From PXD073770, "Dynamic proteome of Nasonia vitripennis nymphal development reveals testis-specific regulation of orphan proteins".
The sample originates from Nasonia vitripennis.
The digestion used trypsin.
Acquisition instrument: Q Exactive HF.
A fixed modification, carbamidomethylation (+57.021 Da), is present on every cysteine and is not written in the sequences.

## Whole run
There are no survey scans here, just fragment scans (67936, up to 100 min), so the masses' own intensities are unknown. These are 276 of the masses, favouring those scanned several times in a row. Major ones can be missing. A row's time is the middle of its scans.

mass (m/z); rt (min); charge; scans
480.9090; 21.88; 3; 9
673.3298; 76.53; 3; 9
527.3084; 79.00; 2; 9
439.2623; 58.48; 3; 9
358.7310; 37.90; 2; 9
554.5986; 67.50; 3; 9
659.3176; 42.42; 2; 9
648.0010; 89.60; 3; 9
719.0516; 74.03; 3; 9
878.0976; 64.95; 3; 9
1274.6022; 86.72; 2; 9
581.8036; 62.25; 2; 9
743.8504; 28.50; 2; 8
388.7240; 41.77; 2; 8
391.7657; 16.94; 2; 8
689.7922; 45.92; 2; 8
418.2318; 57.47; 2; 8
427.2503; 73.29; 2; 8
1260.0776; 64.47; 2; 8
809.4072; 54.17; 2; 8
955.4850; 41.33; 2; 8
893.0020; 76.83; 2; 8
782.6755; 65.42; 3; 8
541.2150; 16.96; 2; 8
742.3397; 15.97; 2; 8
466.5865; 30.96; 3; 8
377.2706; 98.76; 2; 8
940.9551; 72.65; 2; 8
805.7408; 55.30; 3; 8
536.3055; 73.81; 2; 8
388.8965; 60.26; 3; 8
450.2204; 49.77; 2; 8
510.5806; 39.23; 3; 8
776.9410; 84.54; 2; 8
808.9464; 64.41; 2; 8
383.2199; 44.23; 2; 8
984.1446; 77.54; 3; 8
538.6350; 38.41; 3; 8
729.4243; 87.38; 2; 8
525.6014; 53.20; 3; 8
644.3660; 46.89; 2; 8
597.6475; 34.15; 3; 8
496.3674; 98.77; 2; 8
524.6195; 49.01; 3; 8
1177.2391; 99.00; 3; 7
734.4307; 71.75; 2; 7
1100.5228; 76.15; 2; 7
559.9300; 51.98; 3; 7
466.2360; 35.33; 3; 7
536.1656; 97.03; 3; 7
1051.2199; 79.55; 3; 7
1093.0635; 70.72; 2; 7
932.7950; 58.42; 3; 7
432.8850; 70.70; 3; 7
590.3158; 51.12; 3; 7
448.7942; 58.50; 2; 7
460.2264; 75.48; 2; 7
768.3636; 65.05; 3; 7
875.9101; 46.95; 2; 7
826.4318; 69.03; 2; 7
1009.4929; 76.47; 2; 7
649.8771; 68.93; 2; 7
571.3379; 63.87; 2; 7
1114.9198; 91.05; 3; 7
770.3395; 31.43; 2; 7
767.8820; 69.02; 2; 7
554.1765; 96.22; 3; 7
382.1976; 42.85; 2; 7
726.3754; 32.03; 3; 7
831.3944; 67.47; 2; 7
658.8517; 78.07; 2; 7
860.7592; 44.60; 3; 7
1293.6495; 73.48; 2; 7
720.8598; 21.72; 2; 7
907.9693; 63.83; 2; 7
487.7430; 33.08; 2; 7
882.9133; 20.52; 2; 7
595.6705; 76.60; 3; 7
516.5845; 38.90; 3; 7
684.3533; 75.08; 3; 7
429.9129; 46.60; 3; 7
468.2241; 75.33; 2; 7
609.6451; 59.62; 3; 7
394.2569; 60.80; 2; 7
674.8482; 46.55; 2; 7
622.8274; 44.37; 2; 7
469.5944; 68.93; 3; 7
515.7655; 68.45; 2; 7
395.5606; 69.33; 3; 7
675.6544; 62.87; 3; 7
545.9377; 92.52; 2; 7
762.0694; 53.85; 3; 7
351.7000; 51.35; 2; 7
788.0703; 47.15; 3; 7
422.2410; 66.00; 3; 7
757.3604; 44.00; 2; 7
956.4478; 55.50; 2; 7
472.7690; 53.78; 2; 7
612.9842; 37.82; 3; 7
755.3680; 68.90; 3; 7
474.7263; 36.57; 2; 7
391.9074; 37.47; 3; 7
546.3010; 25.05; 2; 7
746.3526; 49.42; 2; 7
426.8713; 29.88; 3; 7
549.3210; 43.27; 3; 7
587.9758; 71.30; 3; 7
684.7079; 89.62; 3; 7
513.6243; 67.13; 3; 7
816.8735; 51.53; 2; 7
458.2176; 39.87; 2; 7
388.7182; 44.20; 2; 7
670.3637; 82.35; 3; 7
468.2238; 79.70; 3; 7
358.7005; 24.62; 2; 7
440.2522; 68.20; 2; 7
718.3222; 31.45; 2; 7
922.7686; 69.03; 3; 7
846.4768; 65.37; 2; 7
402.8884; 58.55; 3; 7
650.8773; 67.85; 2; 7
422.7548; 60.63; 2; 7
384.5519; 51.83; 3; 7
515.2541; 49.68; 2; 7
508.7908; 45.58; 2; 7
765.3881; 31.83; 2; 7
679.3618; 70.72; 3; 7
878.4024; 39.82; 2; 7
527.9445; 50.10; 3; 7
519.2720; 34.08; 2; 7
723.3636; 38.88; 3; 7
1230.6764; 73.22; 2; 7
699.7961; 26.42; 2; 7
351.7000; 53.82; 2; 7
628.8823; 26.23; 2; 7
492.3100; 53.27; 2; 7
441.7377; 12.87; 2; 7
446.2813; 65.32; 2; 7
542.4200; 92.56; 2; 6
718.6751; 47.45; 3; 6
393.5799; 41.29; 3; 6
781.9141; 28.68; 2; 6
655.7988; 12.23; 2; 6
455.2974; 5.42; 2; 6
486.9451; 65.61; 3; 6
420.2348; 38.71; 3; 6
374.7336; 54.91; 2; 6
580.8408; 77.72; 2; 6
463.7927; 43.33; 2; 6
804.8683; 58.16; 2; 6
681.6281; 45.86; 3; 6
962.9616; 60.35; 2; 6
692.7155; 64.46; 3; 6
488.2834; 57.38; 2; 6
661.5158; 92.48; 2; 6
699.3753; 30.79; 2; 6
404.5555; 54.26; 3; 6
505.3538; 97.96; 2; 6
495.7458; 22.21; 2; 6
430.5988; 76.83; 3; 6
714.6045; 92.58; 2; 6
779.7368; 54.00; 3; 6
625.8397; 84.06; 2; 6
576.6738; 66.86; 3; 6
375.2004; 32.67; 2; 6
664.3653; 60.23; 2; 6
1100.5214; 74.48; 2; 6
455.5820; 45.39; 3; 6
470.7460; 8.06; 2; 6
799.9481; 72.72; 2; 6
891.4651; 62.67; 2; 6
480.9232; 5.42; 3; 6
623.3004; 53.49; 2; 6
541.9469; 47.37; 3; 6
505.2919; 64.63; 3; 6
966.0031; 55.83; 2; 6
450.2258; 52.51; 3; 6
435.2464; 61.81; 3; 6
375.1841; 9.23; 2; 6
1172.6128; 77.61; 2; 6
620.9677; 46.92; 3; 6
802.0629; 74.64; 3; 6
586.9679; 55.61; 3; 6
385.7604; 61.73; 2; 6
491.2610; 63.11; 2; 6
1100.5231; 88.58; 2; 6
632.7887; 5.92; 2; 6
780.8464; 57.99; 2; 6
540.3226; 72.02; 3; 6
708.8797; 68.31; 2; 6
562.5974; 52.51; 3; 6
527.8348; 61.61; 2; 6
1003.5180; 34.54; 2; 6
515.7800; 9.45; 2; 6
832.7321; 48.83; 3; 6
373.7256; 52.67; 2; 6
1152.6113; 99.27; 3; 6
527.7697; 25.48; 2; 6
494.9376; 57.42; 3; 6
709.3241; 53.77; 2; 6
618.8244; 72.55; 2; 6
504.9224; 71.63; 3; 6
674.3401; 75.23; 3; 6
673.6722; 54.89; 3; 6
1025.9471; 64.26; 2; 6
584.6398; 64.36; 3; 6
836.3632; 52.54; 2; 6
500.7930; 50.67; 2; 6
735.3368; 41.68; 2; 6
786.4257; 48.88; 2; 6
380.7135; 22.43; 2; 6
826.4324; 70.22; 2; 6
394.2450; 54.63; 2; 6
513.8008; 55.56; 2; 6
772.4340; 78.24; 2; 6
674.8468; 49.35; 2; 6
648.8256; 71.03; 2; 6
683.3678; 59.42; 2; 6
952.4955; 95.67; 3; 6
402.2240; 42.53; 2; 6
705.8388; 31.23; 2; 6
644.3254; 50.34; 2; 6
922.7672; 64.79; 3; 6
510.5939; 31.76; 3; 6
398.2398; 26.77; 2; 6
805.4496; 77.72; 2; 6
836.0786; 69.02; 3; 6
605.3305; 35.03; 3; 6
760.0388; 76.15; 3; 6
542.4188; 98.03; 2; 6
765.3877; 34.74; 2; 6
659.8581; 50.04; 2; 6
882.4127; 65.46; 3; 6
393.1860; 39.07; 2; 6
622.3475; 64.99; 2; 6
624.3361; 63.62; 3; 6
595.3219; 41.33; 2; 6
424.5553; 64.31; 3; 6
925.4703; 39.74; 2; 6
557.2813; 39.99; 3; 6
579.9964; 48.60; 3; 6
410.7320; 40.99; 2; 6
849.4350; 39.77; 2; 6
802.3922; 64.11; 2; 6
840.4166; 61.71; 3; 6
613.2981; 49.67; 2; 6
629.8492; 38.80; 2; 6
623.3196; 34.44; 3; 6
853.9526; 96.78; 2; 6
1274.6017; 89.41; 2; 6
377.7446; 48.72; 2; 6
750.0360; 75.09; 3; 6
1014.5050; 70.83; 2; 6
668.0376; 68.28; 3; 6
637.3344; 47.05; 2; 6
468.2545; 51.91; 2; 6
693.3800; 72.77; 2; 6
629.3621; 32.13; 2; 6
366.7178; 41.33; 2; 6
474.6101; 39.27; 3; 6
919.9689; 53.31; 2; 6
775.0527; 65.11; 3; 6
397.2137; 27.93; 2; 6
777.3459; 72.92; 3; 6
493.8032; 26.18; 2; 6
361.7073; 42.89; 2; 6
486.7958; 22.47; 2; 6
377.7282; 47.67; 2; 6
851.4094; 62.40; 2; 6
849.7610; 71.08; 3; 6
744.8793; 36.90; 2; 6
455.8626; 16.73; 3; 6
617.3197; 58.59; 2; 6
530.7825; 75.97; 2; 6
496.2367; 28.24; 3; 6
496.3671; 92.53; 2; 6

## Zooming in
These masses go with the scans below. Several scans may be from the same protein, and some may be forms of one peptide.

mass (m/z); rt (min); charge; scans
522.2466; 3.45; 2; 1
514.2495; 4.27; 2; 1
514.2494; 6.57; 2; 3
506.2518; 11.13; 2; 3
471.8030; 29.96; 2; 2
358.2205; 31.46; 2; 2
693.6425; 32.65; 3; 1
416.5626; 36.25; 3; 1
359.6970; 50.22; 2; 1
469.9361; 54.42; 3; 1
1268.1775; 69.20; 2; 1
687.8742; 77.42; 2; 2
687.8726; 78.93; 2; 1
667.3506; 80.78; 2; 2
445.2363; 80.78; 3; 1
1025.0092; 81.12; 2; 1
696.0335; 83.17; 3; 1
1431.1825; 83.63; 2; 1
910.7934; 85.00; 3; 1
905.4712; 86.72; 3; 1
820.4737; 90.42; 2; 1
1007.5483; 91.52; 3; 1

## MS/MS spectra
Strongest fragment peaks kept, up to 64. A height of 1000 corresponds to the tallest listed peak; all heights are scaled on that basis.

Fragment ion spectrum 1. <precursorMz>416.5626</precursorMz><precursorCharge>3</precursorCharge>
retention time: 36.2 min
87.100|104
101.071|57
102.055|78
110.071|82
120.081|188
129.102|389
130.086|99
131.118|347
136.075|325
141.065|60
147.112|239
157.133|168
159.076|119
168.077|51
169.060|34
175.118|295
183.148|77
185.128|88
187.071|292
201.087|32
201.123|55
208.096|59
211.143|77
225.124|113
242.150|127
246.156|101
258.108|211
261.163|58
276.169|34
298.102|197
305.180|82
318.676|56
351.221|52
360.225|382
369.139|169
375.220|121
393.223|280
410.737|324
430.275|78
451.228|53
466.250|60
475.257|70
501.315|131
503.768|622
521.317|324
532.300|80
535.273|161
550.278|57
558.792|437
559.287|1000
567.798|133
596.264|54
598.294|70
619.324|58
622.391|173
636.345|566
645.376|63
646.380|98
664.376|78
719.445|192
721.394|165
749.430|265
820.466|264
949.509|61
Assigned peaks:
| m/z | ion |
|---|---|
| 175.118 | y1 +R |
| 246.156 | y2 +A |
| 393.223 | y3 +F |
| 521.317 | y4 +K |
| 261.163 | y4²⁺ |
| 636.345 | y5 +D |
| 318.676 | y5²⁺ |
| 749.430 | y6 +L |
| 375.220 | y6²⁺ |
| 820.466 | y7 +A |
| 410.737 | y7²⁺ |
| 949.509 | y8 +E |
| 475.257 | y8²⁺ |
| 503.768 | y9²⁺ +G |
| 567.798 | y10²⁺ +Q |
| 242.150 | b2 +IQ |
| 619.324 | y5-NH3 |
| 466.250 | y8-H2O²⁺ |
| 558.792 | y10-H2O²⁺ |
| 559.287 | y10-NH3²⁺ |
| 225.124 | b2-NH3 |
| 157.133 | internal AL-CO |
| 159.076 | internal GE-CO |
| 169.060 | internal GE-H2O |
| 185.128 | internal AL |
| 187.071 | internal GE |
| 201.087 | internal EA |
| 258.108 | internal GEA |
| 276.169 | internal KF |
| 101.071 | immonium Q |
| 102.055 | immonium E |
| 120.081 | immonium F |
Peptide candidates:
1) IQGEALDKFAR, almost certain, 99%
From: Malate dehydrogenase (100119291, A0A7M7G6L7)

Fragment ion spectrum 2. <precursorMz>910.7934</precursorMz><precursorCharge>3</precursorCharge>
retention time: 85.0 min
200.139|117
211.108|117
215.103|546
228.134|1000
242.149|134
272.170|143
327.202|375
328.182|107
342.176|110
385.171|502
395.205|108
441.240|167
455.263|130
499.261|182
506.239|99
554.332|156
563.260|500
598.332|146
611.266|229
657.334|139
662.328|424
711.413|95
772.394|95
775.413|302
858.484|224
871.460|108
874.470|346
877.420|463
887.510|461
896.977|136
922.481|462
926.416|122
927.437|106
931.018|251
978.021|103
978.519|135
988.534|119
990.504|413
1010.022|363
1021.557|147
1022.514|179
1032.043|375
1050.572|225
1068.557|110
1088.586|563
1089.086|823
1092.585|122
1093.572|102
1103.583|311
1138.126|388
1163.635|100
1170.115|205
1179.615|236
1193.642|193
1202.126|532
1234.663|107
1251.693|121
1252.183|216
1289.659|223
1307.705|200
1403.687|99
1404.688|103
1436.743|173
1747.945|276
Assigned peaks:
| m/z | ion |
|---|---|
| 272.170 | y2 +PR |
| 506.239 | y4 +SM[Oxidation] |
| 563.260 | y5 +G |
| 662.328 | y6 +V |
| 775.413 | y7 +L |
| 922.481 | y8 +F |
| 1021.557 | y9 +V |
| 1092.585 | y10 +A |
| 1234.663 | y12 +AA |
| 896.977 | y17²⁺ |
| 1010.022 | y19²⁺ +PE |
| 215.103 | b2 +DV |
| 328.182 | b3 +L |
| 499.261 | y5-CH4SO |
| 598.332 | y6-CH4SO |
| 711.413 | y7-CH4SO |
| 858.484 | y8-CH4SO |
| 978.021 | y19-CH4SO²⁺ |
| 242.149 | internal AAV |
| 385.171 | internal PTAD |
| 611.266 | internal PTADPE |
| 978.519 | y19-CH4SO²⁺+i |
Peptide candidates:
1) DVLPTADPEPAFKDAAAVFLVGSM[Oxidation]PR, highly likely, 90%
From: Malate dehydrogenase (100119291, A0A7M7G6L7)
Likely co-fragmented peptide: INVQVISDLPTLEKEYPLFAAVNR (3+), giving b2 228.134, b3 327.202, b4 455.263, b5 554.332, y8 887.510, y9 1050.572, y10 1179.615, y11 1307.705, y15 1747.945

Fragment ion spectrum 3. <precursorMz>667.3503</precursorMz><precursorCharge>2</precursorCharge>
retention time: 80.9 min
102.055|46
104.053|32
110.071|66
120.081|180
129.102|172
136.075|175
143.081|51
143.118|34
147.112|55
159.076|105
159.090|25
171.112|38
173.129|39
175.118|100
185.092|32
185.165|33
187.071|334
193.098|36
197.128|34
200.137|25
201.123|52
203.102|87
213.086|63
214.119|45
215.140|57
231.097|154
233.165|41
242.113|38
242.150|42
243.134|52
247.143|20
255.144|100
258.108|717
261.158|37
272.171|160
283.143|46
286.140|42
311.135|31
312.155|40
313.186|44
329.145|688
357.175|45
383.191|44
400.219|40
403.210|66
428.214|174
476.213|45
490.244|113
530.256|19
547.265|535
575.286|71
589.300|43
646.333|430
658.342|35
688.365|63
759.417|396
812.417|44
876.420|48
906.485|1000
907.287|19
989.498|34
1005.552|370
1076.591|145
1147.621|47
Assigned peaks:
| m/z | ion |
|---|---|
| 175.118 | y1 +R |
| 272.171 | y2 +P |
| 403.210 | y3 +M |
| 490.244 | y4 +S |
| 547.265 | y5 +G |
| 646.333 | y6 +V |
| 759.417 | y7 +L |
| 906.485 | y8 +F |
| 1005.552 | y9 +V |
| 1076.591 | y10 +A |
| 1147.621 | y11 +A |
| 187.071 | b2 +DA |
| 258.108 | b3 +A |
| 329.145 | b4 +A |
| 428.214 | b5 +V |
| 575.286 | b6 +F |
| 688.365 | b7 +L |
| 255.144 | y2-NH3 |
| 311.135 | b4-H2O |
| 159.076 | a2 |
| 400.219 | a5 |
| 658.342 | parent-H2O²⁺ |
| 143.081 | internal AA |
| 143.118 | internal AV-CO |
| 171.112 | internal AV |
| 214.119 | internal AAA |
| 233.165 | internal FL-CO |
| 242.150 | internal AAV |
| 247.143 | internal VF |
| 261.158 | internal FL |
| 313.186 | internal AAAV |
| 104.053 | immonium M |
| 120.081 | immonium F |
Peptide candidates:
1) DAAAVFLVGSMPR, almost certain, 99%
From: Malate dehydrogenase (100119291, A0A7M7G6L7)

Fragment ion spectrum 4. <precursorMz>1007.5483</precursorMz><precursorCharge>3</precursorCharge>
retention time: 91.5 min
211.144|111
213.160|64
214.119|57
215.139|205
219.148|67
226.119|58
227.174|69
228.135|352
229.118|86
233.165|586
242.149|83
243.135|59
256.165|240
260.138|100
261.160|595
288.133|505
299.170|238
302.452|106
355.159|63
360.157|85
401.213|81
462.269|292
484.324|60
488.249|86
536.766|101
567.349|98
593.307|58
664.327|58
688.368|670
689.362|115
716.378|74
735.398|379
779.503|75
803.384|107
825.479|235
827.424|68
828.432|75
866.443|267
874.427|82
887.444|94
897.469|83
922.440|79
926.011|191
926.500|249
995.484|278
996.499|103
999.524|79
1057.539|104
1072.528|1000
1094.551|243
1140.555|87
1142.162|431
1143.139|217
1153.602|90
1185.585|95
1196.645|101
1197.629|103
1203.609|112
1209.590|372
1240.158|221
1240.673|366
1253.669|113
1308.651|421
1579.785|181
Assigned peaks:
| m/z | ion |
|---|---|
| 462.269 | y4 |
| 688.368 | y6 +PE |
| 803.384 | y7 +D |
| 874.427 | y8 +A |
| 488.249 | y9²⁺ +T |
| 1072.528 | y10 +P |
| 536.766 | y10²⁺ |
| 593.307 | y11²⁺ +L |
| 926.011 | y17²⁺ |
| 1196.645 | y22²⁺ |
| 256.165 | b3 +GVV |
| 360.157 | internal VME |
| 567.349 | internal PLLKD |
Peptide candidates:
1) GVVMELEDLALPLLKDVLPTADPEPAFK, highly likely, 90%
From: Malate dehydrogenase (100119291, A0A7M7G6L7)

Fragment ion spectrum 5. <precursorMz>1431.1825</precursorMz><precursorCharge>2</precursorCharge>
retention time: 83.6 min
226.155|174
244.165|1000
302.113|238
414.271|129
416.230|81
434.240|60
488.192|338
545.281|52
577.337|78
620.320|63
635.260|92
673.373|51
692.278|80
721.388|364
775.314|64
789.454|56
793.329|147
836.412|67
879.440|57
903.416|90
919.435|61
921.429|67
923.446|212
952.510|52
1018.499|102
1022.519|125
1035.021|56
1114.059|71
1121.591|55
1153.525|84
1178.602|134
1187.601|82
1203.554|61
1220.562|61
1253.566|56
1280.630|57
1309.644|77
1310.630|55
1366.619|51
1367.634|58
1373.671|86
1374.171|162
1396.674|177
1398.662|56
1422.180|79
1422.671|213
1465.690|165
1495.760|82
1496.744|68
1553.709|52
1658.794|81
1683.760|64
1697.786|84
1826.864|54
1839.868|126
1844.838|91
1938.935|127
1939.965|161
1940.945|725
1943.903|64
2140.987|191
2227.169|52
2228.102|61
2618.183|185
Assigned peaks:
| m/z | ion |
|---|---|
| 244.165 | y2 +PK |
| 414.271 | y4 +GI |
| 577.337 | y5 +Y |
| 721.388 | y7 +GS |
| 836.412 | y8 +D |
| 923.446 | y9 +S |
| 1022.519 | y10 +V |
| 1121.591 | y11 +V |
| 1178.602 | y12 +G |
| 1309.644 | y13 +M |
| 1396.674 | y14 +S |
| 1495.760 | y15 +V |
| 1658.794 | y16 +Y |
| 1940.945 | y19 +PGQ |
| 1035.021 | y20²⁺ +K |
| 1114.059 | y22²⁺ +GT |
| 1187.601 | y23²⁺ +F |
| 1280.630 | y24²⁺ +W |
| 1373.671 | y25²⁺ +W |
| 302.113 | b2 +DW |
| 488.192 | b3 +W |
| 635.260 | b4 +F |
| 692.278 | b5 +G |
| 793.329 | b6 +T |
| 921.429 | b7 +K |
| 1203.554 | b10 +PGQ |
| 1366.619 | b11 +Y |
| 1465.690 | b12 +V |
| 1683.760 | b14 +SM |
| 1839.868 | b16 +GV |
| 1938.935 | b17 +V |
| 2140.987 | b19 +SD |
| 2618.183 | b24 |
| 226.155 | y2-H2O |
| 1826.864 | y18-NH3 |
| 775.314 | b6-H2O |
| 903.416 | b7-H2O |
| 1422.180 | parent-H2O²⁺ |
| 1422.671 | parent-NH3²⁺ |
| 434.240 | internal FGTK |
| 1367.634 | b11+i |
| 1374.171 | y25²⁺+i |
Peptide candidates:
1) DWWFGTKPGQYVSMGVVSDGSYGIPK, almost certain, 99%
From: Malate dehydrogenase (100119291, A0A7M7G6L7)

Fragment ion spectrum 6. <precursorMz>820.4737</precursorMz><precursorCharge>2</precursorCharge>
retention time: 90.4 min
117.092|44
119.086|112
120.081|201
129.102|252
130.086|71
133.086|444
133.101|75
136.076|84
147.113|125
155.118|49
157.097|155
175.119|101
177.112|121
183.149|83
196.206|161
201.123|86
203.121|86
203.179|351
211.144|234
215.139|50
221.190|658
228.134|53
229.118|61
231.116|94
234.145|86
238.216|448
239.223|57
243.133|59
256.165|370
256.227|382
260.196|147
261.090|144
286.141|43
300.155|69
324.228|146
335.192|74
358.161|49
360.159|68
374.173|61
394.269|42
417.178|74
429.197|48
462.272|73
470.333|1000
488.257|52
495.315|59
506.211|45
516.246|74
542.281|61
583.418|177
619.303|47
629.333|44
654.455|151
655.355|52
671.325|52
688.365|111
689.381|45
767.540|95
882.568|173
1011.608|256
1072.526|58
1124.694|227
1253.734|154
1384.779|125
Assigned peaks:
| m/z | ion |
|---|---|
| 147.113 | y1 +K |
| 260.196 | y2 +L |
| 470.333 | y4 +PL |
| 583.418 | y5 +L |
| 654.455 | y6 +A |
| 767.540 | y7 +L |
| 882.568 | y8 +D |
| 1011.608 | y9 +E |
| 1124.694 | y10 +L |
| 1253.734 | y11 +E |
| 1384.779 | y12 +M |
| 157.097 | b2 +GV |
| 256.165 | b3 +V |
| 516.246 | b5 +ME |
| 629.333 | b6 +L |
| 130.086 | y1-NH3 |
| 129.102 | a2 |
| 488.257 | a5 |
| 300.155 | internal DLA |
| 324.228 | internal LPL |
| 358.161 | internal LED |
| 360.159 | internal VME |
| 374.173 | internal MEL |
| 429.197 | internal EDLA |
Peptide candidates:
1) GVVMELEDLALPLLK, almost certain, 99%
From: Malate dehydrogenase (100119291, A0A7M7G6L7)

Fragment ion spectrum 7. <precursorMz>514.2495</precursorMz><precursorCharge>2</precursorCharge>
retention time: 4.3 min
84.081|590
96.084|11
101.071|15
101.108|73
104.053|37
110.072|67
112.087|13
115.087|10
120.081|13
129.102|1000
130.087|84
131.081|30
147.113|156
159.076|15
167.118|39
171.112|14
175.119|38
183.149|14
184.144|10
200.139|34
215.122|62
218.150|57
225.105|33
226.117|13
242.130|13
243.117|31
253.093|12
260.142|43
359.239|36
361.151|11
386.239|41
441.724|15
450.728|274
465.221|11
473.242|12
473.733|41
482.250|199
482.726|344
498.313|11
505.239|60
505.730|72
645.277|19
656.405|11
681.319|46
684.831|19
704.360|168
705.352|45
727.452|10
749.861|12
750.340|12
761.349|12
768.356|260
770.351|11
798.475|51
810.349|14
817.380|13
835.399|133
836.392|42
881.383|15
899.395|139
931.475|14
Assigned peaks:
| m/z | ion |
|---|---|
| 147.113 | y1 +K |
| 218.150 | y2 +A |
| 681.319 | y7 |
| 768.356 | y8 +S |
| 899.395 | y9 +M |
| 260.142 | b2 +KM |
| 505.239 | b5 +SSA |
| 810.349 | b8 +M[Oxidation]SA |
| 881.383 | b9 +A |
| 129.102 | y1-H2O |
| 130.087 | y1-NH3 |
| 200.139 | y2-H2O |
| 704.360 | y8-CH4SO |
| 750.340 | y8-H2O |
| 835.399 | y9-CH4SO |
| 242.130 | b2-H2O |
| 243.117 | b2-NH3 |
| 361.151 | b7-H2O²⁺ |
| 101.108 | a1 |
| 482.250 | parent-CH4SO²⁺ |
| 505.730 | parent-NH3²⁺ |
| 84.081 | immonium K-NH3 |
| 104.053 | immonium M |
Peptide candidates:
1) KMSSAM[Oxidation]SAAK, almost certain, 99%
From: Malate dehydrogenase (100119291, A0A7M7G6L7)

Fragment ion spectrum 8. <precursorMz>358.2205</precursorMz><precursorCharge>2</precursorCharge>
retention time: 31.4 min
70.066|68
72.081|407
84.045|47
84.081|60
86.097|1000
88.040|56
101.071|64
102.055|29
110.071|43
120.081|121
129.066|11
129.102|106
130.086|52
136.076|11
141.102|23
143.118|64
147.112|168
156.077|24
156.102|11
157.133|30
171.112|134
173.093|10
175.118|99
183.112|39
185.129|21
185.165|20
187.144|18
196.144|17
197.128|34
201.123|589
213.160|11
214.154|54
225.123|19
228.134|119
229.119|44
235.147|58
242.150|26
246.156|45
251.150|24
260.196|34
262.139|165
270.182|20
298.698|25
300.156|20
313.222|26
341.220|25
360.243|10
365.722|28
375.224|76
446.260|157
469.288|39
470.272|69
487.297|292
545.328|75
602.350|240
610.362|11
Assigned peaks:
| m/z | ion |
|---|---|
| 147.112 | y1 +K |
| 262.139 | y2 +D |
| 375.224 | y3 +I |
| 446.260 | y4 +A |
| 545.328 | y5 +V |
| 602.350 | y6 +G |
| 171.112 | b2 +LG |
| 270.182 | b3 +V |
| 341.220 | b4 +A |
| 129.102 | y1-H2O |
| 130.086 | y1-NH3 |
| 143.118 | a2 |
| 313.222 | a4 |
| 157.133 | internal AI-CO |
| 185.129 | internal AI |
| 201.123 | internal ID-CO |
| 228.134 | internal GVA |
| 229.119 | internal ID |
| 300.156 | internal AID |
| 72.081 | immonium V |
| 84.081 | immonium K-NH3 |
| 86.097 | immonium L/I |
| 88.040 | immonium D |
Peptide candidates:
1) LGVAIDK, almost certain, 99%
From: Malate dehydrogenase (100119291, A0A7M7G6L7)

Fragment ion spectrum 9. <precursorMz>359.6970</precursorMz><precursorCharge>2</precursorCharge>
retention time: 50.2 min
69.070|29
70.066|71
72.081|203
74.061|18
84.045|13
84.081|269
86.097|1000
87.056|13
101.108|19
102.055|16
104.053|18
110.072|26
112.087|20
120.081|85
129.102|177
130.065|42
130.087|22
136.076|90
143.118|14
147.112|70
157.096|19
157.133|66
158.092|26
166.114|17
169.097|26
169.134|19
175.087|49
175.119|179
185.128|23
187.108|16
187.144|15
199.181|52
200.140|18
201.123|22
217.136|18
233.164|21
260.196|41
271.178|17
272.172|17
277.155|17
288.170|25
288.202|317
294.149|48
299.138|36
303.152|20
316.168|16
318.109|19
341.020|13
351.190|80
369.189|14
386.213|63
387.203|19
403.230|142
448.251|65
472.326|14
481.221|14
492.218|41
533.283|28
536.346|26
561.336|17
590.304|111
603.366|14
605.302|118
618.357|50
Assigned peaks:
| m/z | ion |
|---|---|
| 147.112 | y1 +K |
| 492.218 | y5 |
| 605.302 | y6 +I |
| 303.152 | y6²⁺ |
| 387.203 | b3 +LIC |
| 129.102 | y1-H2O |
| 130.087 | y1-NH3 |
| 187.108 | y2-NH3 |
| 369.189 | b3-H2O |
| 199.181 | a2 |
| 84.081 | immonium K-NH3 |
| 86.097 | immonium L/I |
| 101.108 | immonium K |
Peptide candidates:
1) LICAGGK, less likely, 35%
2) other, more likely than not, 65%
From: U3 small nucleolar RNA-associated protein 15 homolog (A0A7M7G8E0), if the peptide is right

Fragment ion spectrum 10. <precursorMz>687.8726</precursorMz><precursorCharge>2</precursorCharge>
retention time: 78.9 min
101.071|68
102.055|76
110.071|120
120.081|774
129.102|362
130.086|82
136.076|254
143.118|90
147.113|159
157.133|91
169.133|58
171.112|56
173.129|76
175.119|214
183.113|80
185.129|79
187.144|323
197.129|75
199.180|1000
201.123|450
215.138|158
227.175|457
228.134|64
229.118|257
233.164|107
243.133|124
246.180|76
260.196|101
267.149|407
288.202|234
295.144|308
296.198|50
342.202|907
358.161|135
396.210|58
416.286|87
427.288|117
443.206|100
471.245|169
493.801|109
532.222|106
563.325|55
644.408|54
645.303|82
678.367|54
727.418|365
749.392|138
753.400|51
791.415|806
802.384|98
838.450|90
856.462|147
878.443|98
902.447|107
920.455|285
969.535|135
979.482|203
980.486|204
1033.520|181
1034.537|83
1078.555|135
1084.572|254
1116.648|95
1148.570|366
Assigned peaks:
| m/z | ion |
|---|---|
| 147.113 | y1 +K |
| 260.196 | y2 +L |
| 416.286 | y4 +GV |
| 563.325 | y5 +M[Oxidation] |
| 791.415 | y7 +PM |
| 396.210 | y7²⁺ |
| 920.455 | y8 +E |
| 1148.570 | y10 +DI |
| 227.175 | b2 +LL |
| 342.202 | b3 +D |
| 129.102 | y1-H2O |
| 130.086 | y1-NH3 |
| 727.418 | y7-CH4SO |
| 856.462 | y8-CH4SO |
| 902.447 | y8-H2O |
| 1084.572 | y10-CH4SO |
| 199.180 | a2 |
| 358.161 | internal DIE |
| 471.245 | internal LDIE |
| 532.222 | internal PMM[Oxidation]GV |
| 102.055 | immonium E |
Peptide candidates:
1) LLDIEPMM[Oxidation]GVLK, highly likely, 90%
2) LLDIEPM[Oxidation]MGVLK, less likely, 10%
Localization is not certain.
From: Malate dehydrogenase (100119291, A0A7M7G6L7)

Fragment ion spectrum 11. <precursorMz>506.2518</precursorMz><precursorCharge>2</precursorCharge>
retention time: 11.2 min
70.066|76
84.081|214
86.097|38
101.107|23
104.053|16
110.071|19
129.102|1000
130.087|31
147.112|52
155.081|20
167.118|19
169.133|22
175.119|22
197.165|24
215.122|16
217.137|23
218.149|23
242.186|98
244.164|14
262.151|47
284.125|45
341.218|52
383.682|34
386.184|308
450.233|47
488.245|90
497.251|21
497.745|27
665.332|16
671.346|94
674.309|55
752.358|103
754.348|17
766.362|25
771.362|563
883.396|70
Against scan 7, this peptide measures about 16.00 Da lighter. Shared peaks include scan 7's y1 and y2. Shifted by that mass: that scan's y7 to 665.332, y8 to 752.358, y9 to 883.396.
Assigned peaks:
| m/z | ion |
|---|---|
| 147.112 | y1 +K |
| 218.149 | y2 +A |
| 665.332 | y7 |
| 752.358 | y8 +S |
| 883.396 | y9 +M |
| 129.102 | y1-H2O |
| 130.087 | y1-NH3 |
| 101.107 | a1 |
| 84.081 | immonium K-NH3 |
| 104.053 | immonium M |
Peptide candidates:
1) KMSSAMSAAK, highly likely, 90%
From: Malate dehydrogenase (100119291, A0A7M7G6L7)

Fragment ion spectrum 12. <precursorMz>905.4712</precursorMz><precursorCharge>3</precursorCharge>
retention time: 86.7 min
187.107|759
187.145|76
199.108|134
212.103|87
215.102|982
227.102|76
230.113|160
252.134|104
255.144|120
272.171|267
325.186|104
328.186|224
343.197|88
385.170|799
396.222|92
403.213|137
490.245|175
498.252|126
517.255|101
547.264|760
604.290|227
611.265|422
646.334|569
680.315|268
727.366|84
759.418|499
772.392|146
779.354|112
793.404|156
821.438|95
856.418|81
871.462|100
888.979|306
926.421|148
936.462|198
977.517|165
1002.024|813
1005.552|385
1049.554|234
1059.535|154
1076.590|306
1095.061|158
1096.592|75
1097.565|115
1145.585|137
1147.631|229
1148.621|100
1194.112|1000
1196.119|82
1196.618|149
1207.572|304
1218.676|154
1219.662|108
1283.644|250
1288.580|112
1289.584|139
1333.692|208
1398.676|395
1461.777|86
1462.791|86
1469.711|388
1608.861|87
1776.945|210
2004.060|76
Against scan 2, this peptide measures about 15.97 Da lighter. Recurring here: that scan's b2, b3 and y2. Moved by the same mass, divided by the ion's charge: scan 2's y12 to 1218.676, y17²⁺ to 888.979, y19²⁺ to 1002.024.
Assigned peaks:
| m/z | ion |
|---|---|
| 272.171 | y2 +PR |
| 403.213 | y3 +M |
| 490.245 | y4 +S |
| 547.264 | y5 +G |
| 646.334 | y6 +V |
| 759.418 | y7 +L |
| 1005.552 | y9 +VF |
| 1076.590 | y10 +A |
| 1147.631 | y11 +A |
| 1218.676 | y12 +A |
| 1333.692 | y13 +D |
| 1461.777 | y14 +K |
| 1608.861 | y15 +F |
| 1776.945 | y17 +PA |
| 888.979 | y17²⁺ |
| 1002.024 | y19²⁺ +PE |
| 1059.535 | y20²⁺ +D |
| 1095.061 | y21²⁺ +A |
| 1145.585 | y22²⁺ +T |
| 1194.112 | y23²⁺ +P |
| 215.102 | b2 +DV |
| 328.186 | b3 +L |
| 255.144 | y2-NH3 |
| 187.107 | a2 |
| 199.108 | internal PT |
| 227.102 | internal PE |
| 385.170 | internal PTAD |
| 611.265 | internal PTADPE |
| 1462.791 | y14+i |
Peptide candidates:
1) DVLPTADPEPAFKDAAAVFLVGSMPR, almost certain, 99%
From: Malate dehydrogenase (100119291, A0A7M7G6L7)
Likely co-fragmented peptide: DTLIHTYDNSGAFGELALLYNMPR (3+), giving y4 517.255, y5 680.315, y6 793.404, y8 977.517, b12 1288.580

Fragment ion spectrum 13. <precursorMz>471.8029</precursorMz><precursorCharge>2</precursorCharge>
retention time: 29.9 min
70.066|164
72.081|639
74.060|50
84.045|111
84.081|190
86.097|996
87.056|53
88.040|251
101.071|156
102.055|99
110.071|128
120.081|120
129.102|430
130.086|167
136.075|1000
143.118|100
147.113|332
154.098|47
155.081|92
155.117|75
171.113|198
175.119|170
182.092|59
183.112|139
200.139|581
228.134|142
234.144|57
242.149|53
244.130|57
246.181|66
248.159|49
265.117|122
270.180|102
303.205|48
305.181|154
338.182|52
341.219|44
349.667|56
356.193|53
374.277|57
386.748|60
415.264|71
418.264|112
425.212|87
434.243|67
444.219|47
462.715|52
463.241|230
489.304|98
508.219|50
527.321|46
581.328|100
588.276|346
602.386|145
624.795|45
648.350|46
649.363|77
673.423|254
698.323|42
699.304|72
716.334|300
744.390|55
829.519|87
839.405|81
Compared with scan 8, the neutral mass is about 227.16 Da heavier. Shared peaks include scan 8's b2, b3, b4 and y1. Moved by the same mass: that scan's y2 to 489.304 (y4 here), y3 to 602.386 (y5 here), y4 to 673.423 (y6 here), y6 to 829.519 (y8 here).
Assigned peaks:
| m/z | ion |
|---|---|
| 147.113 | y1 +K |
| 246.181 | y2 +V |
| 374.277 | y3 +K |
| 489.304 | y4 +D |
| 602.386 | y5 +I |
| 673.423 | y6 +A |
| 386.748 | y7²⁺ +V |
| 829.519 | y8 +G |
| 415.264 | y8²⁺ |
| 171.113 | b2 +LG |
| 270.180 | b3 +V |
| 341.219 | b4 +A |
| 129.102 | y1-H2O |
| 130.086 | y1-NH3 |
| 143.118 | a2 |
| 228.134 | internal GVA |
| 72.081 | immonium V |
| 84.081 | immonium K-NH3 |
| 86.097 | immonium L/I |
| 88.040 | immonium D |
Peptide candidates:
1) LGVAIDKVK, almost certain, 99%
From: Malate dehydrogenase (100119291, A0A7M7G6L7)

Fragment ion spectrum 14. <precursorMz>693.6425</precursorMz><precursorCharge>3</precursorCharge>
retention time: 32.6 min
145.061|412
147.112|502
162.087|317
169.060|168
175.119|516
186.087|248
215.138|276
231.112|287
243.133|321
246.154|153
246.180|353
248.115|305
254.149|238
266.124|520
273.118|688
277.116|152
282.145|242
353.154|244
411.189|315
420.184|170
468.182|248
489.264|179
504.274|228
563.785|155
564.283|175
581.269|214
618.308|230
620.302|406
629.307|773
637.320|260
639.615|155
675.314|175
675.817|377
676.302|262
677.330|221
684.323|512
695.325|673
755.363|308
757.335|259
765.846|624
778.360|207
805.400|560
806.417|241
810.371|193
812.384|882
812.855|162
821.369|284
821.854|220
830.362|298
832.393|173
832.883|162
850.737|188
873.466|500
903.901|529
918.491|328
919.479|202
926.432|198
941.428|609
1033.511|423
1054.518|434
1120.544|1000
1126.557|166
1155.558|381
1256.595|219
Assigned peaks:
| m/z | ion |
|---|---|
| 147.112 | y1 +K |
| 246.180 | y2 +V |
| 489.264 | y4 +NE |
| 618.308 | y5 +E |
| 755.363 | y6 +H |
| 812.384 | y7 +G |
| 941.428 | y8 +E |
| 1054.518 | y9 +L |
| 1155.558 | y10 +T |
| 1256.595 | y11 +T |
| 765.846 | y13²⁺ +CN |
| 830.362 | y14²⁺ +E |
| 903.901 | y15²⁺ +F |
| 145.061 | b2 +SG |
| 273.118 | b3 +Q |
| 420.184 | b4 +F |
| 620.302 | y11-NH3²⁺ |
| 757.335 | y13-NH3²⁺ |
| 821.369 | y14-H2O²⁺ |
| 821.854 | y14-NH3²⁺ |
Peptide candidates:
1) SGQFECNTTLEGHENEVK, almost certain, 99%
From: Probable cytosolic iron-sulfur protein assembly protein Ciao1 (100119325, A0A7M7HA95)
Likely co-fragmented peptide: GAHSDISVDSIER (2+), giving y1 175.119, b3 266.124, b4 353.154, b5 468.182, y4 504.274, b6 581.269, y7 805.400, y8 918.491, y9 1033.511, y10 1120.544

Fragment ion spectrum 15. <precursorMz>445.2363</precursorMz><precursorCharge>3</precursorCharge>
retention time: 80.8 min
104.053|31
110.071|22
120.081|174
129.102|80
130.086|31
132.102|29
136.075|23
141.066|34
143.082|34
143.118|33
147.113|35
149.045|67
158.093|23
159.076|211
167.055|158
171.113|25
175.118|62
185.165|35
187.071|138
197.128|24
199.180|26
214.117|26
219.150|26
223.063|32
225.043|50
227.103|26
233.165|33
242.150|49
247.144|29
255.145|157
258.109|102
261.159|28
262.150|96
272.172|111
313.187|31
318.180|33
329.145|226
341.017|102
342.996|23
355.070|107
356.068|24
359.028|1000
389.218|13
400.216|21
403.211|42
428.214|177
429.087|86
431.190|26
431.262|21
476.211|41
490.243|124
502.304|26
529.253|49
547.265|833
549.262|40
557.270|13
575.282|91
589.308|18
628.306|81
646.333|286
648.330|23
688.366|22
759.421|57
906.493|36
Same neutral mass as scan 3, at another charge and at about the same time. The peaks in common include that scan's y1, y2, y3, y4, y5, y6, y7 and y8.
Assigned peaks:
| m/z | ion |
|---|---|
| 175.118 | y1 +R |
| 272.172 | y2 +P |
| 403.211 | y3 +M |
| 490.243 | y4 +S |
| 547.265 | y5 +G |
| 646.333 | y6 +V |
| 759.421 | y7 +L |
| 906.493 | y8 +F |
| 187.071 | b2 +DA |
| 258.109 | b3 +A |
| 329.145 | b4 +A |
| 428.214 | b5 +V |
| 575.282 | b6 +F |
| 688.366 | b7 +L |
| 158.093 | y1-NH3 |
| 255.145 | y2-NH3 |
| 529.253 | y5-H2O |
| 557.270 | b6-H2O |
| 159.076 | a2 |
| 400.216 | a5 |
| 143.082 | internal AA |
| 143.118 | internal AV-CO |
| 171.113 | internal AV |
| 214.117 | internal AAA |
| 219.150 | internal VF-CO |
| 233.165 | internal FL-CO |
| 242.150 | internal AAV |
| 247.144 | internal VF |
| 261.159 | internal FL |
| 313.187 | internal AAAV |
| 318.180 | internal AVF |
| 389.218 | internal AAVF |
| 431.262 | internal AVFL |
| 104.053 | immonium M |
| 120.081 | immonium F |
Peptide candidates:
1) DAAAVFLVGSMPR, almost certain, 99%
From: Malate dehydrogenase (100119291, A0A7M7G6L7)

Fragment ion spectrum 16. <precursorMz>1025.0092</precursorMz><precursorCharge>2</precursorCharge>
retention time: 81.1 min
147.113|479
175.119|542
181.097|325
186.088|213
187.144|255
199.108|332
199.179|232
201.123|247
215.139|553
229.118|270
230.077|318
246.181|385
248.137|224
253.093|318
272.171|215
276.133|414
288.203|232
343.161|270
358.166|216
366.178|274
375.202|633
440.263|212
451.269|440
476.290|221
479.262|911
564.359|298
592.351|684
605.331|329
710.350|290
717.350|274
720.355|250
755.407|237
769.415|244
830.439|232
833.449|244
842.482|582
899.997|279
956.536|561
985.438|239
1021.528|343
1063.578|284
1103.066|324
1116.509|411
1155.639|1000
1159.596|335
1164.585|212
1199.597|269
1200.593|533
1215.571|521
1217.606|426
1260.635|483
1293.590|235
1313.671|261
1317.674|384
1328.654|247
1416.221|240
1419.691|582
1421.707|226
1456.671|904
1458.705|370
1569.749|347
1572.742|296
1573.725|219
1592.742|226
Assigned peaks:
| m/z | ion |
|---|---|
| 147.113 | y1 +K |
| 246.181 | y2 +V |
| 476.290 | y4 +MV |
| 605.331 | y5 +E |
| 720.355 | y6 +D |
| 833.449 | y7 +I |
| 1293.590 | y11 |
| 1456.671 | y12 +Y |
| 1569.749 | y13 +I |
| 479.262 | b4 |
| 592.351 | b5 +I |
| 755.407 | b6 +Y |
| 1116.509 | b9 +DDM |
| 1215.571 | b10 +V |
| 1328.654 | b11 +I |
| 1572.742 | b13 +DE |
| 199.179 | a2 |
| 451.269 | a4 |
| 366.178 | internal IDH |
Peptide candidates:
1) LIDHIYDDMVIDEMVVK isolated at M+1, highly likely, 90%
From: Dolichyl-diphosphooligosaccharide--protein glycosyltransferase subunit 1 (100116460, A0A7M7J4Z7)

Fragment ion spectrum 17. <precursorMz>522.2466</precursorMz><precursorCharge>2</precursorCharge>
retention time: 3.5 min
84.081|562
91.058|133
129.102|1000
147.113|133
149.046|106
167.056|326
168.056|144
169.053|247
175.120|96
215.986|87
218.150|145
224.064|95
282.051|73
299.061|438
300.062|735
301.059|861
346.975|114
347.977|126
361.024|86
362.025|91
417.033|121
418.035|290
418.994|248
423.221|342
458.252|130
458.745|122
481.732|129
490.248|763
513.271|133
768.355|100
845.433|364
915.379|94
Compared with scan 7, the neutral mass is about 15.99 Da heavier. The peaks in common include that scan's y1, y2 and y8. Shifted by that mass: that scan's y9 to 915.379.
Assigned peaks:
| m/z | ion |
|---|---|
| 147.113 | y1 +K |
| 218.150 | y2 +A |
| 768.355 | y8 |
| 915.379 | y9 +M[Oxidation] |
| 129.102 | y1-H2O |
| 490.248 | parent-CH4SO²⁺ |
| 84.081 | immonium K-NH3 |
Peptide candidates:
1) KM[Oxidation]SSAM[Oxidation]SAAK, highly likely, 90%
From: Malate dehydrogenase (100119291, A0A7M7G6L7)

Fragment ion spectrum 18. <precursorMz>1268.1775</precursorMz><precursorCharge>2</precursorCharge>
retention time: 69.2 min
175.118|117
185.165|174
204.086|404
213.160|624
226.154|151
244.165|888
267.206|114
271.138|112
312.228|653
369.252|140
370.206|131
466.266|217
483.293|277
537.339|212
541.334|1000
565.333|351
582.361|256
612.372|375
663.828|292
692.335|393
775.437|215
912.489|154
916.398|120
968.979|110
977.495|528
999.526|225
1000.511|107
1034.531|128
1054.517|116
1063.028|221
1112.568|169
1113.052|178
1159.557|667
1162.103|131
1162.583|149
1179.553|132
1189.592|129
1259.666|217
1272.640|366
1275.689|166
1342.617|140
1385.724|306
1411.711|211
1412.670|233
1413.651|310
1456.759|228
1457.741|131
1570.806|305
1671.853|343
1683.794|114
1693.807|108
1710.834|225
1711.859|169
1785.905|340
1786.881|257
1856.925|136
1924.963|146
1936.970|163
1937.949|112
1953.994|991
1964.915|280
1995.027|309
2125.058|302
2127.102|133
Assigned peaks:
| m/z | ion |
|---|---|
| 244.165 | y2 +PK |
| 541.334 | y5 +PSI |
| 612.372 | y6 +A |
| 775.437 | y7 +Y |
| 912.489 | y8 +H |
| 999.526 | y9 +S |
| 1159.557 | y10 +C |
| 1272.640 | y11 +I |
| 1385.724 | y12 +L |
| 1456.759 | y13 +A |
| 1570.806 | y14 +N |
| 1671.853 | y15 +T |
| 1785.905 | y16 +N |
| 1856.925 | y17 +A |
| 1953.994 | y18 +P |
| 977.495 | y18²⁺ |
| 2125.058 | y20 +GN |
| 1063.028 | y20²⁺ |
| 1112.568 | y21²⁺ +V |
| 1162.103 | y22²⁺ +V |
| 213.160 | b2 +VL |
| 312.228 | b3 +V |
| 582.361 | b6 +VGN |
| 1995.027 | b19 |
| 226.154 | y2-H2O |
| 1936.970 | y18-NH3 |
| 968.979 | y18-NH3²⁺ |
| 1054.517 | y20-NH3²⁺ |
| 565.333 | b6-NH3 |
| 185.165 | a2 |
| 1259.666 | parent-NH3²⁺ |
| 271.138 | internal VGN |
| 369.252 | internal LVVG |
| 370.206 | internal VVGN |
Peptide candidates:
1) VLVVGNPANTNALICSHYAPSIPK, almost certain, 99%
From: Malate dehydrogenase (100119291, A0A7M7G6L7)

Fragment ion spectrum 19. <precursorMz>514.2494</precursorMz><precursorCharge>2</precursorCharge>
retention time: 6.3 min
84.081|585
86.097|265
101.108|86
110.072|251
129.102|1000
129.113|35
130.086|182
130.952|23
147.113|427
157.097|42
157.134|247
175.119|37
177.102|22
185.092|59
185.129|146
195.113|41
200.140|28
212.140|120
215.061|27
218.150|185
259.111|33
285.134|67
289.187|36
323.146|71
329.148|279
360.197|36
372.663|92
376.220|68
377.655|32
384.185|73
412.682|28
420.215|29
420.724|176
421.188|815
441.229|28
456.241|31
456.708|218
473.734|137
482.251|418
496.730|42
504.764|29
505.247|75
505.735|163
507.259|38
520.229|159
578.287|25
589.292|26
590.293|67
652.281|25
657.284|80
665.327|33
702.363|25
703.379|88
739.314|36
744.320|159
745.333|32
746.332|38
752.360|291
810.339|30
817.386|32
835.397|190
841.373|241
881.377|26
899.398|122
Same precursor as scan 7, but 2 min later. A modification may sit on another residue here, which would move the fragments between the two sites. The peaks in common include scan 7's b8, b9, y1, y2 and y9.
Assigned peaks:
| m/z | ion |
|---|---|
| 147.113 | y1 +K |
| 218.150 | y2 +A |
| 289.187 | y3 +A |
| 376.220 | y4 +S |
| 507.259 | y5 +M |
| 578.287 | y6 +A |
| 665.327 | y7 +S |
| 752.360 | y8 +S |
| 899.398 | y9 +M[Oxidation] |
| 652.281 | b6 |
| 739.314 | b7 +S |
| 810.339 | b8 +A |
| 881.377 | b9 +A |
| 129.102 | y1-H2O |
| 130.086 | y1-NH3 |
| 200.140 | y2-H2O |
| 835.397 | y9-CH4SO |
| 212.140 | b2-CH4SO |
| 259.111 | b2-NH3 |
| 817.386 | b9-CH4SO |
| 101.108 | a1 |
| 482.251 | parent-CH4SO²⁺ |
| 505.247 | parent-H2O²⁺ |
| 505.735 | parent-NH3²⁺ |
| 84.081 | immonium K-NH3 |
Peptide candidates:
1) KM[Oxidation]SSAMSAAK, almost certain, 99%
From: Malate dehydrogenase (100119291, A0A7M7G6L7)

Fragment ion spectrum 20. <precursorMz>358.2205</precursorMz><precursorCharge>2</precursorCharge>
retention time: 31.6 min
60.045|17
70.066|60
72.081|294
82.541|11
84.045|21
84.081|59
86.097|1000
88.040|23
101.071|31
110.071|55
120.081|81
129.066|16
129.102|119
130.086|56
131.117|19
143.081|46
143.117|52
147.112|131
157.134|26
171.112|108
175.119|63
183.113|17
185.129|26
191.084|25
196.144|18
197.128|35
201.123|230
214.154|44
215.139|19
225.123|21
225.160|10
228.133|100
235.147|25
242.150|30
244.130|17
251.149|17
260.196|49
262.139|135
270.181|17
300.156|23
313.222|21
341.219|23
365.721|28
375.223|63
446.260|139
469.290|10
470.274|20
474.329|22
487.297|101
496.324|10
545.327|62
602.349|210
Same precursor as scan 8 and at about the same time. The peaks in common include that scan's b3, b4, y1, y2, y3, y4, y5 and y6.
Assigned peaks:
| m/z | ion |
|---|---|
| 147.112 | y1 +K |
| 262.139 | y2 +D |
| 375.223 | y3 +I |
| 446.260 | y4 +A |
| 545.327 | y5 +V |
| 602.349 | y6 +G |
| 171.112 | b2 +LG |
| 270.181 | b3 +V |
| 341.219 | b4 +A |
| 129.102 | y1-H2O |
| 130.086 | y1-NH3 |
| 244.130 | y2-H2O |
| 143.117 | a2 |
| 313.222 | a4 |
| 157.134 | internal AI-CO |
| 185.129 | internal AI |
| 228.133 | internal GVA |
| 300.156 | internal AID |
| 72.081 | immonium V |
| 84.081 | immonium K-NH3 |
| 86.097 | immonium L/I |
| 88.040 | immonium D |
Peptide candidates:
1) LGVAIDK, almost certain, 99%
From: Malate dehydrogenase (100119291, A0A7M7G6L7)

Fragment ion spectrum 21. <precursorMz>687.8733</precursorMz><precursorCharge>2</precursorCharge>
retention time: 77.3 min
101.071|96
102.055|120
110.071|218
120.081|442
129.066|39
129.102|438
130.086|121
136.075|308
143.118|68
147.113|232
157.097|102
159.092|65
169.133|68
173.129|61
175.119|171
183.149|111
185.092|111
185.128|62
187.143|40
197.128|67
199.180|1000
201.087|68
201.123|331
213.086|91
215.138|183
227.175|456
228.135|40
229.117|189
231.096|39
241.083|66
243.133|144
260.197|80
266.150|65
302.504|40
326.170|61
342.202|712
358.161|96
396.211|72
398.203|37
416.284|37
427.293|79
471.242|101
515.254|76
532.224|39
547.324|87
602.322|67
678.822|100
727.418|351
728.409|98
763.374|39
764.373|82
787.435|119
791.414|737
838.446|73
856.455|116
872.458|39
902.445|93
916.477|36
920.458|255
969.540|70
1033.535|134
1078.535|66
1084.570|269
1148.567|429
The same precursor as scan 10, but 2 min earlier. A modification may sit on another residue here, which would move the fragments between the two sites. Shared peaks include that scan's b3, y1, y2, y4, y7, y7²⁺, y8 and y10.
Assigned peaks:
| m/z | ion |
|---|---|
| 147.113 | y1 +K |
| 260.197 | y2 +L |
| 416.284 | y4 +GV |
| 547.324 | y5 +M |
| 791.414 | y7 +PM[Oxidation] |
| 396.211 | y7²⁺ |
| 920.458 | y8 +E |
| 1033.535 | y9 +I |
| 1148.567 | y10 +D |
| 227.175 | b2 +LL |
| 342.202 | b3 +D |
| 129.102 | y1-H2O |
| 130.086 | y1-NH3 |
| 727.418 | y7-CH4SO |
| 856.455 | y8-CH4SO |
| 902.445 | y8-H2O |
| 969.540 | y9-CH4SO |
| 1084.570 | y10-CH4SO |
| 199.180 | a2 |
| 157.097 | internal GV |
| 201.123 | internal LD-CO |
| 215.138 | internal IE-CO |
| 229.117 | internal LD |
| 243.133 | internal IE |
| 358.161 | internal DIE |
| 471.242 | internal LDIE |
| 532.224 | internal PM[Oxidation]MGV |
| 102.055 | immonium E |
Peptide candidates:
1) LLDIEPM[Oxidation]MGVLK, highly likely, 95%
From: Malate dehydrogenase (100119291, A0A7M7G6L7)

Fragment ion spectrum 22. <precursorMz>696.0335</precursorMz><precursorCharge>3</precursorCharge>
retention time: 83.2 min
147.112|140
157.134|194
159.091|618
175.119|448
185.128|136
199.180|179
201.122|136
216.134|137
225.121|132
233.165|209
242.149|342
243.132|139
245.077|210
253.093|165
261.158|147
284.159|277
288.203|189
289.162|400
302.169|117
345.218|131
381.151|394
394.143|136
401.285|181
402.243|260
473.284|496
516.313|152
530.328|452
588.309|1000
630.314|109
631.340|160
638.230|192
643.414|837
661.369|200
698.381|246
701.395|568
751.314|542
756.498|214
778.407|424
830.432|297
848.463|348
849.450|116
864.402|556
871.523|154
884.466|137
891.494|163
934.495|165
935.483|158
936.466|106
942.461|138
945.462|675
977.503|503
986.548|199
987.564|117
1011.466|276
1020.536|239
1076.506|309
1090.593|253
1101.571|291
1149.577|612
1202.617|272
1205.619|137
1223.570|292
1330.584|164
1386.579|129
Assigned peaks:
| m/z | ion |
|---|---|
| 175.119 | y1 +R |
| 288.203 | y2 +I |
| 401.285 | y3 +L |
| 530.328 | y4 +E |
| 643.414 | y5 +L |
| 756.498 | y6 +I |
| 871.523 | y7 +D |
| 986.548 | y8 +D |
| 1101.571 | y9 +D |
| 1202.617 | y10 +T |
| 216.134 | b2 +SK |
| 698.381 | b8 |
| 884.466 | b9 +W |
| 1330.584 | b13 |
| 159.091 | immonium W |
Peptide candidates:
1) SKPTGGGLWTDDDILELIR, almost certain, 99%
From: Uncharacterized protein (100123032, A0A7M7IVU3)
Likely co-fragmented peptide: DHQPCIIFMDEIDAIGGR (3+), giving b2 253.093, y3 289.162, b3 381.151, y4 402.243, y5 473.284, y6 588.309, b5 638.230, y7 701.395, b6 751.314, y8 830.432, b7 864.402, y9 945.462, b8 1011.466, y10 1076.506, y11 1223.570, b11 1386.579

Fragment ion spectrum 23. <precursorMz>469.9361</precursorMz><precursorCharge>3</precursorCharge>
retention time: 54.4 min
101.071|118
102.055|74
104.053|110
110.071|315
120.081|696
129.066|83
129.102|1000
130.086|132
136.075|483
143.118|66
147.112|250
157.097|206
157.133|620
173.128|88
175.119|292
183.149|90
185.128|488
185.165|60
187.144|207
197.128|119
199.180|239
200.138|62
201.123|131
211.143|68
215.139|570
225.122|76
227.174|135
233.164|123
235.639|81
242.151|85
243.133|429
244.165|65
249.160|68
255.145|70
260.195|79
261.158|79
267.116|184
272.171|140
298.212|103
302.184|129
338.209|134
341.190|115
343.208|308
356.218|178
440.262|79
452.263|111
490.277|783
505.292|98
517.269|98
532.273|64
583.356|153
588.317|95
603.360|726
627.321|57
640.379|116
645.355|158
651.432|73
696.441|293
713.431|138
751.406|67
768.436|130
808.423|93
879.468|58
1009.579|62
Assigned peaks:
| m/z | ion |
|---|---|
| 147.112 | y1 +K |
| 341.190 | y3 +GH |
| 440.262 | y4 +V |
| 640.379 | y6 +SL |
| 1009.579 | y9 +LQQ |
| 505.292 | y9²⁺ |
| 157.097 | b2 +GV |
| 130.086 | y1-NH3 |
| 879.468 | y8-NH3 |
| 751.406 | b7-NH3 |
| 129.102 | a2 |
| 338.209 | internal LEL-H2O |
| 356.218 | internal LEL |
| 101.071 | immonium Q |
| 102.055 | immonium E |
| 110.071 | immonium H |
Peptide candidates:
1) GVLELQQSLVGHK, almost certain, 99%
From: Probable cytosolic iron-sulfur protein assembly protein Ciao1 (100119325, A0A7M7HA95)

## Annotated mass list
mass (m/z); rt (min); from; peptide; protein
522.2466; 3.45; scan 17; KM[Oxidation]SSAM[Oxidation]SAAK; Malate dehydrogenase (A0A7M7G6L7)
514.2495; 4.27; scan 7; KMSSAM[Oxidation]SAAK; Malate dehydrogenase (A0A7M7G6L7)
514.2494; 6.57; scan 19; KM[Oxidation]SSAMSAAK; Malate dehydrogenase (A0A7M7G6L7)
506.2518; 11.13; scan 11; KMSSAMSAAK; Malate dehydrogenase (A0A7M7G6L7)
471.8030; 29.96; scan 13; LGVAIDKVK; Malate dehydrogenase (A0A7M7G6L7)
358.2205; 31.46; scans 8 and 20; LGVAIDK; Malate dehydrogenase (A0A7M7G6L7)
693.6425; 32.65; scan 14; SGQFECNTTLEGHENEVK; Probable cytosolic iron-sulfur protein assembly protein Ciao1 (A0A7M7HA95)
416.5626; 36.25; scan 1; IQGEALDKFAR; Malate dehydrogenase (A0A7M7G6L7)
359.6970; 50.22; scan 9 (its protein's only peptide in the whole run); LICAGGK (only a guess); U3 small nucleolar RNA-associated protein 15 homolog (A0A7M7G8E0), if the peptide is right (rests on one peptide)
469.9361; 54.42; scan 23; GVLELQQSLVGHK; Probable cytosolic iron-sulfur protein assembly protein Ciao1 (A0A7M7HA95)
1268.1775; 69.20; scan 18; VLVVGNPANTNALICSHYAPSIPK; Malate dehydrogenase (A0A7M7G6L7)
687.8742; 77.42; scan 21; LLDIEPM[Oxidation]MGVLK; Malate dehydrogenase (A0A7M7G6L7)
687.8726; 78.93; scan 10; LLDIEPMM[Oxidation]GVLK (site uncertain); Malate dehydrogenase (A0A7M7G6L7)
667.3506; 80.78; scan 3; DAAAVFLVGSMPR; Malate dehydrogenase (A0A7M7G6L7)
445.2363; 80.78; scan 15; DAAAVFLVGSMPR; Malate dehydrogenase (A0A7M7G6L7)
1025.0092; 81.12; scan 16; LIDHIYDDMVIDEMVVK isolated at M+1; Dolichyl-diphosphooligosaccharide--protein glycosyltransferase subunit 1 (A0A7M7J4Z7)
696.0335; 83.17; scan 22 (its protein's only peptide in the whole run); SKPTGGGLWTDDDILELIR; Uncharacterized protein (A0A7M7IVU3) (rests on one peptide)
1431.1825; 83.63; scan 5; DWWFGTKPGQYVSMGVVSDGSYGIPK; Malate dehydrogenase (A0A7M7G6L7)
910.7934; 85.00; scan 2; DVLPTADPEPAFKDAAAVFLVGSM[Oxidation]PR; Malate dehydrogenase (A0A7M7G6L7)
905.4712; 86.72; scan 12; DVLPTADPEPAFKDAAAVFLVGSMPR; Malate dehydrogenase (A0A7M7G6L7)
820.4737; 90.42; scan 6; GVVMELEDLALPLLK; Malate dehydrogenase (A0A7M7G6L7)
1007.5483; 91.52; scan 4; GVVMELEDLALPLLKDVLPTADPEPAFK; Malate dehydrogenase (A0A7M7G6L7)

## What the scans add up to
- Scans 1, 2, 3, 4, 5, 6, 7, 8, 10, 11, 12, 13, 15, 17, 18, 19, 20 and 21: 11 peptides of Malate dehydrogenase (100119291, A0A7M7G6L7). These scans cover residues 40-92, 111-121, 126-149, 171-179, 239-248 and 256-281 of its 332 residues.
- Scans 14 and 23: 2 peptides of Probable cytosolic iron-sulfur protein assembly protein Ciao1 (100119325, A0A7M7HA95). These scans cover residues 2-14 and 90-107 of its 334 residues.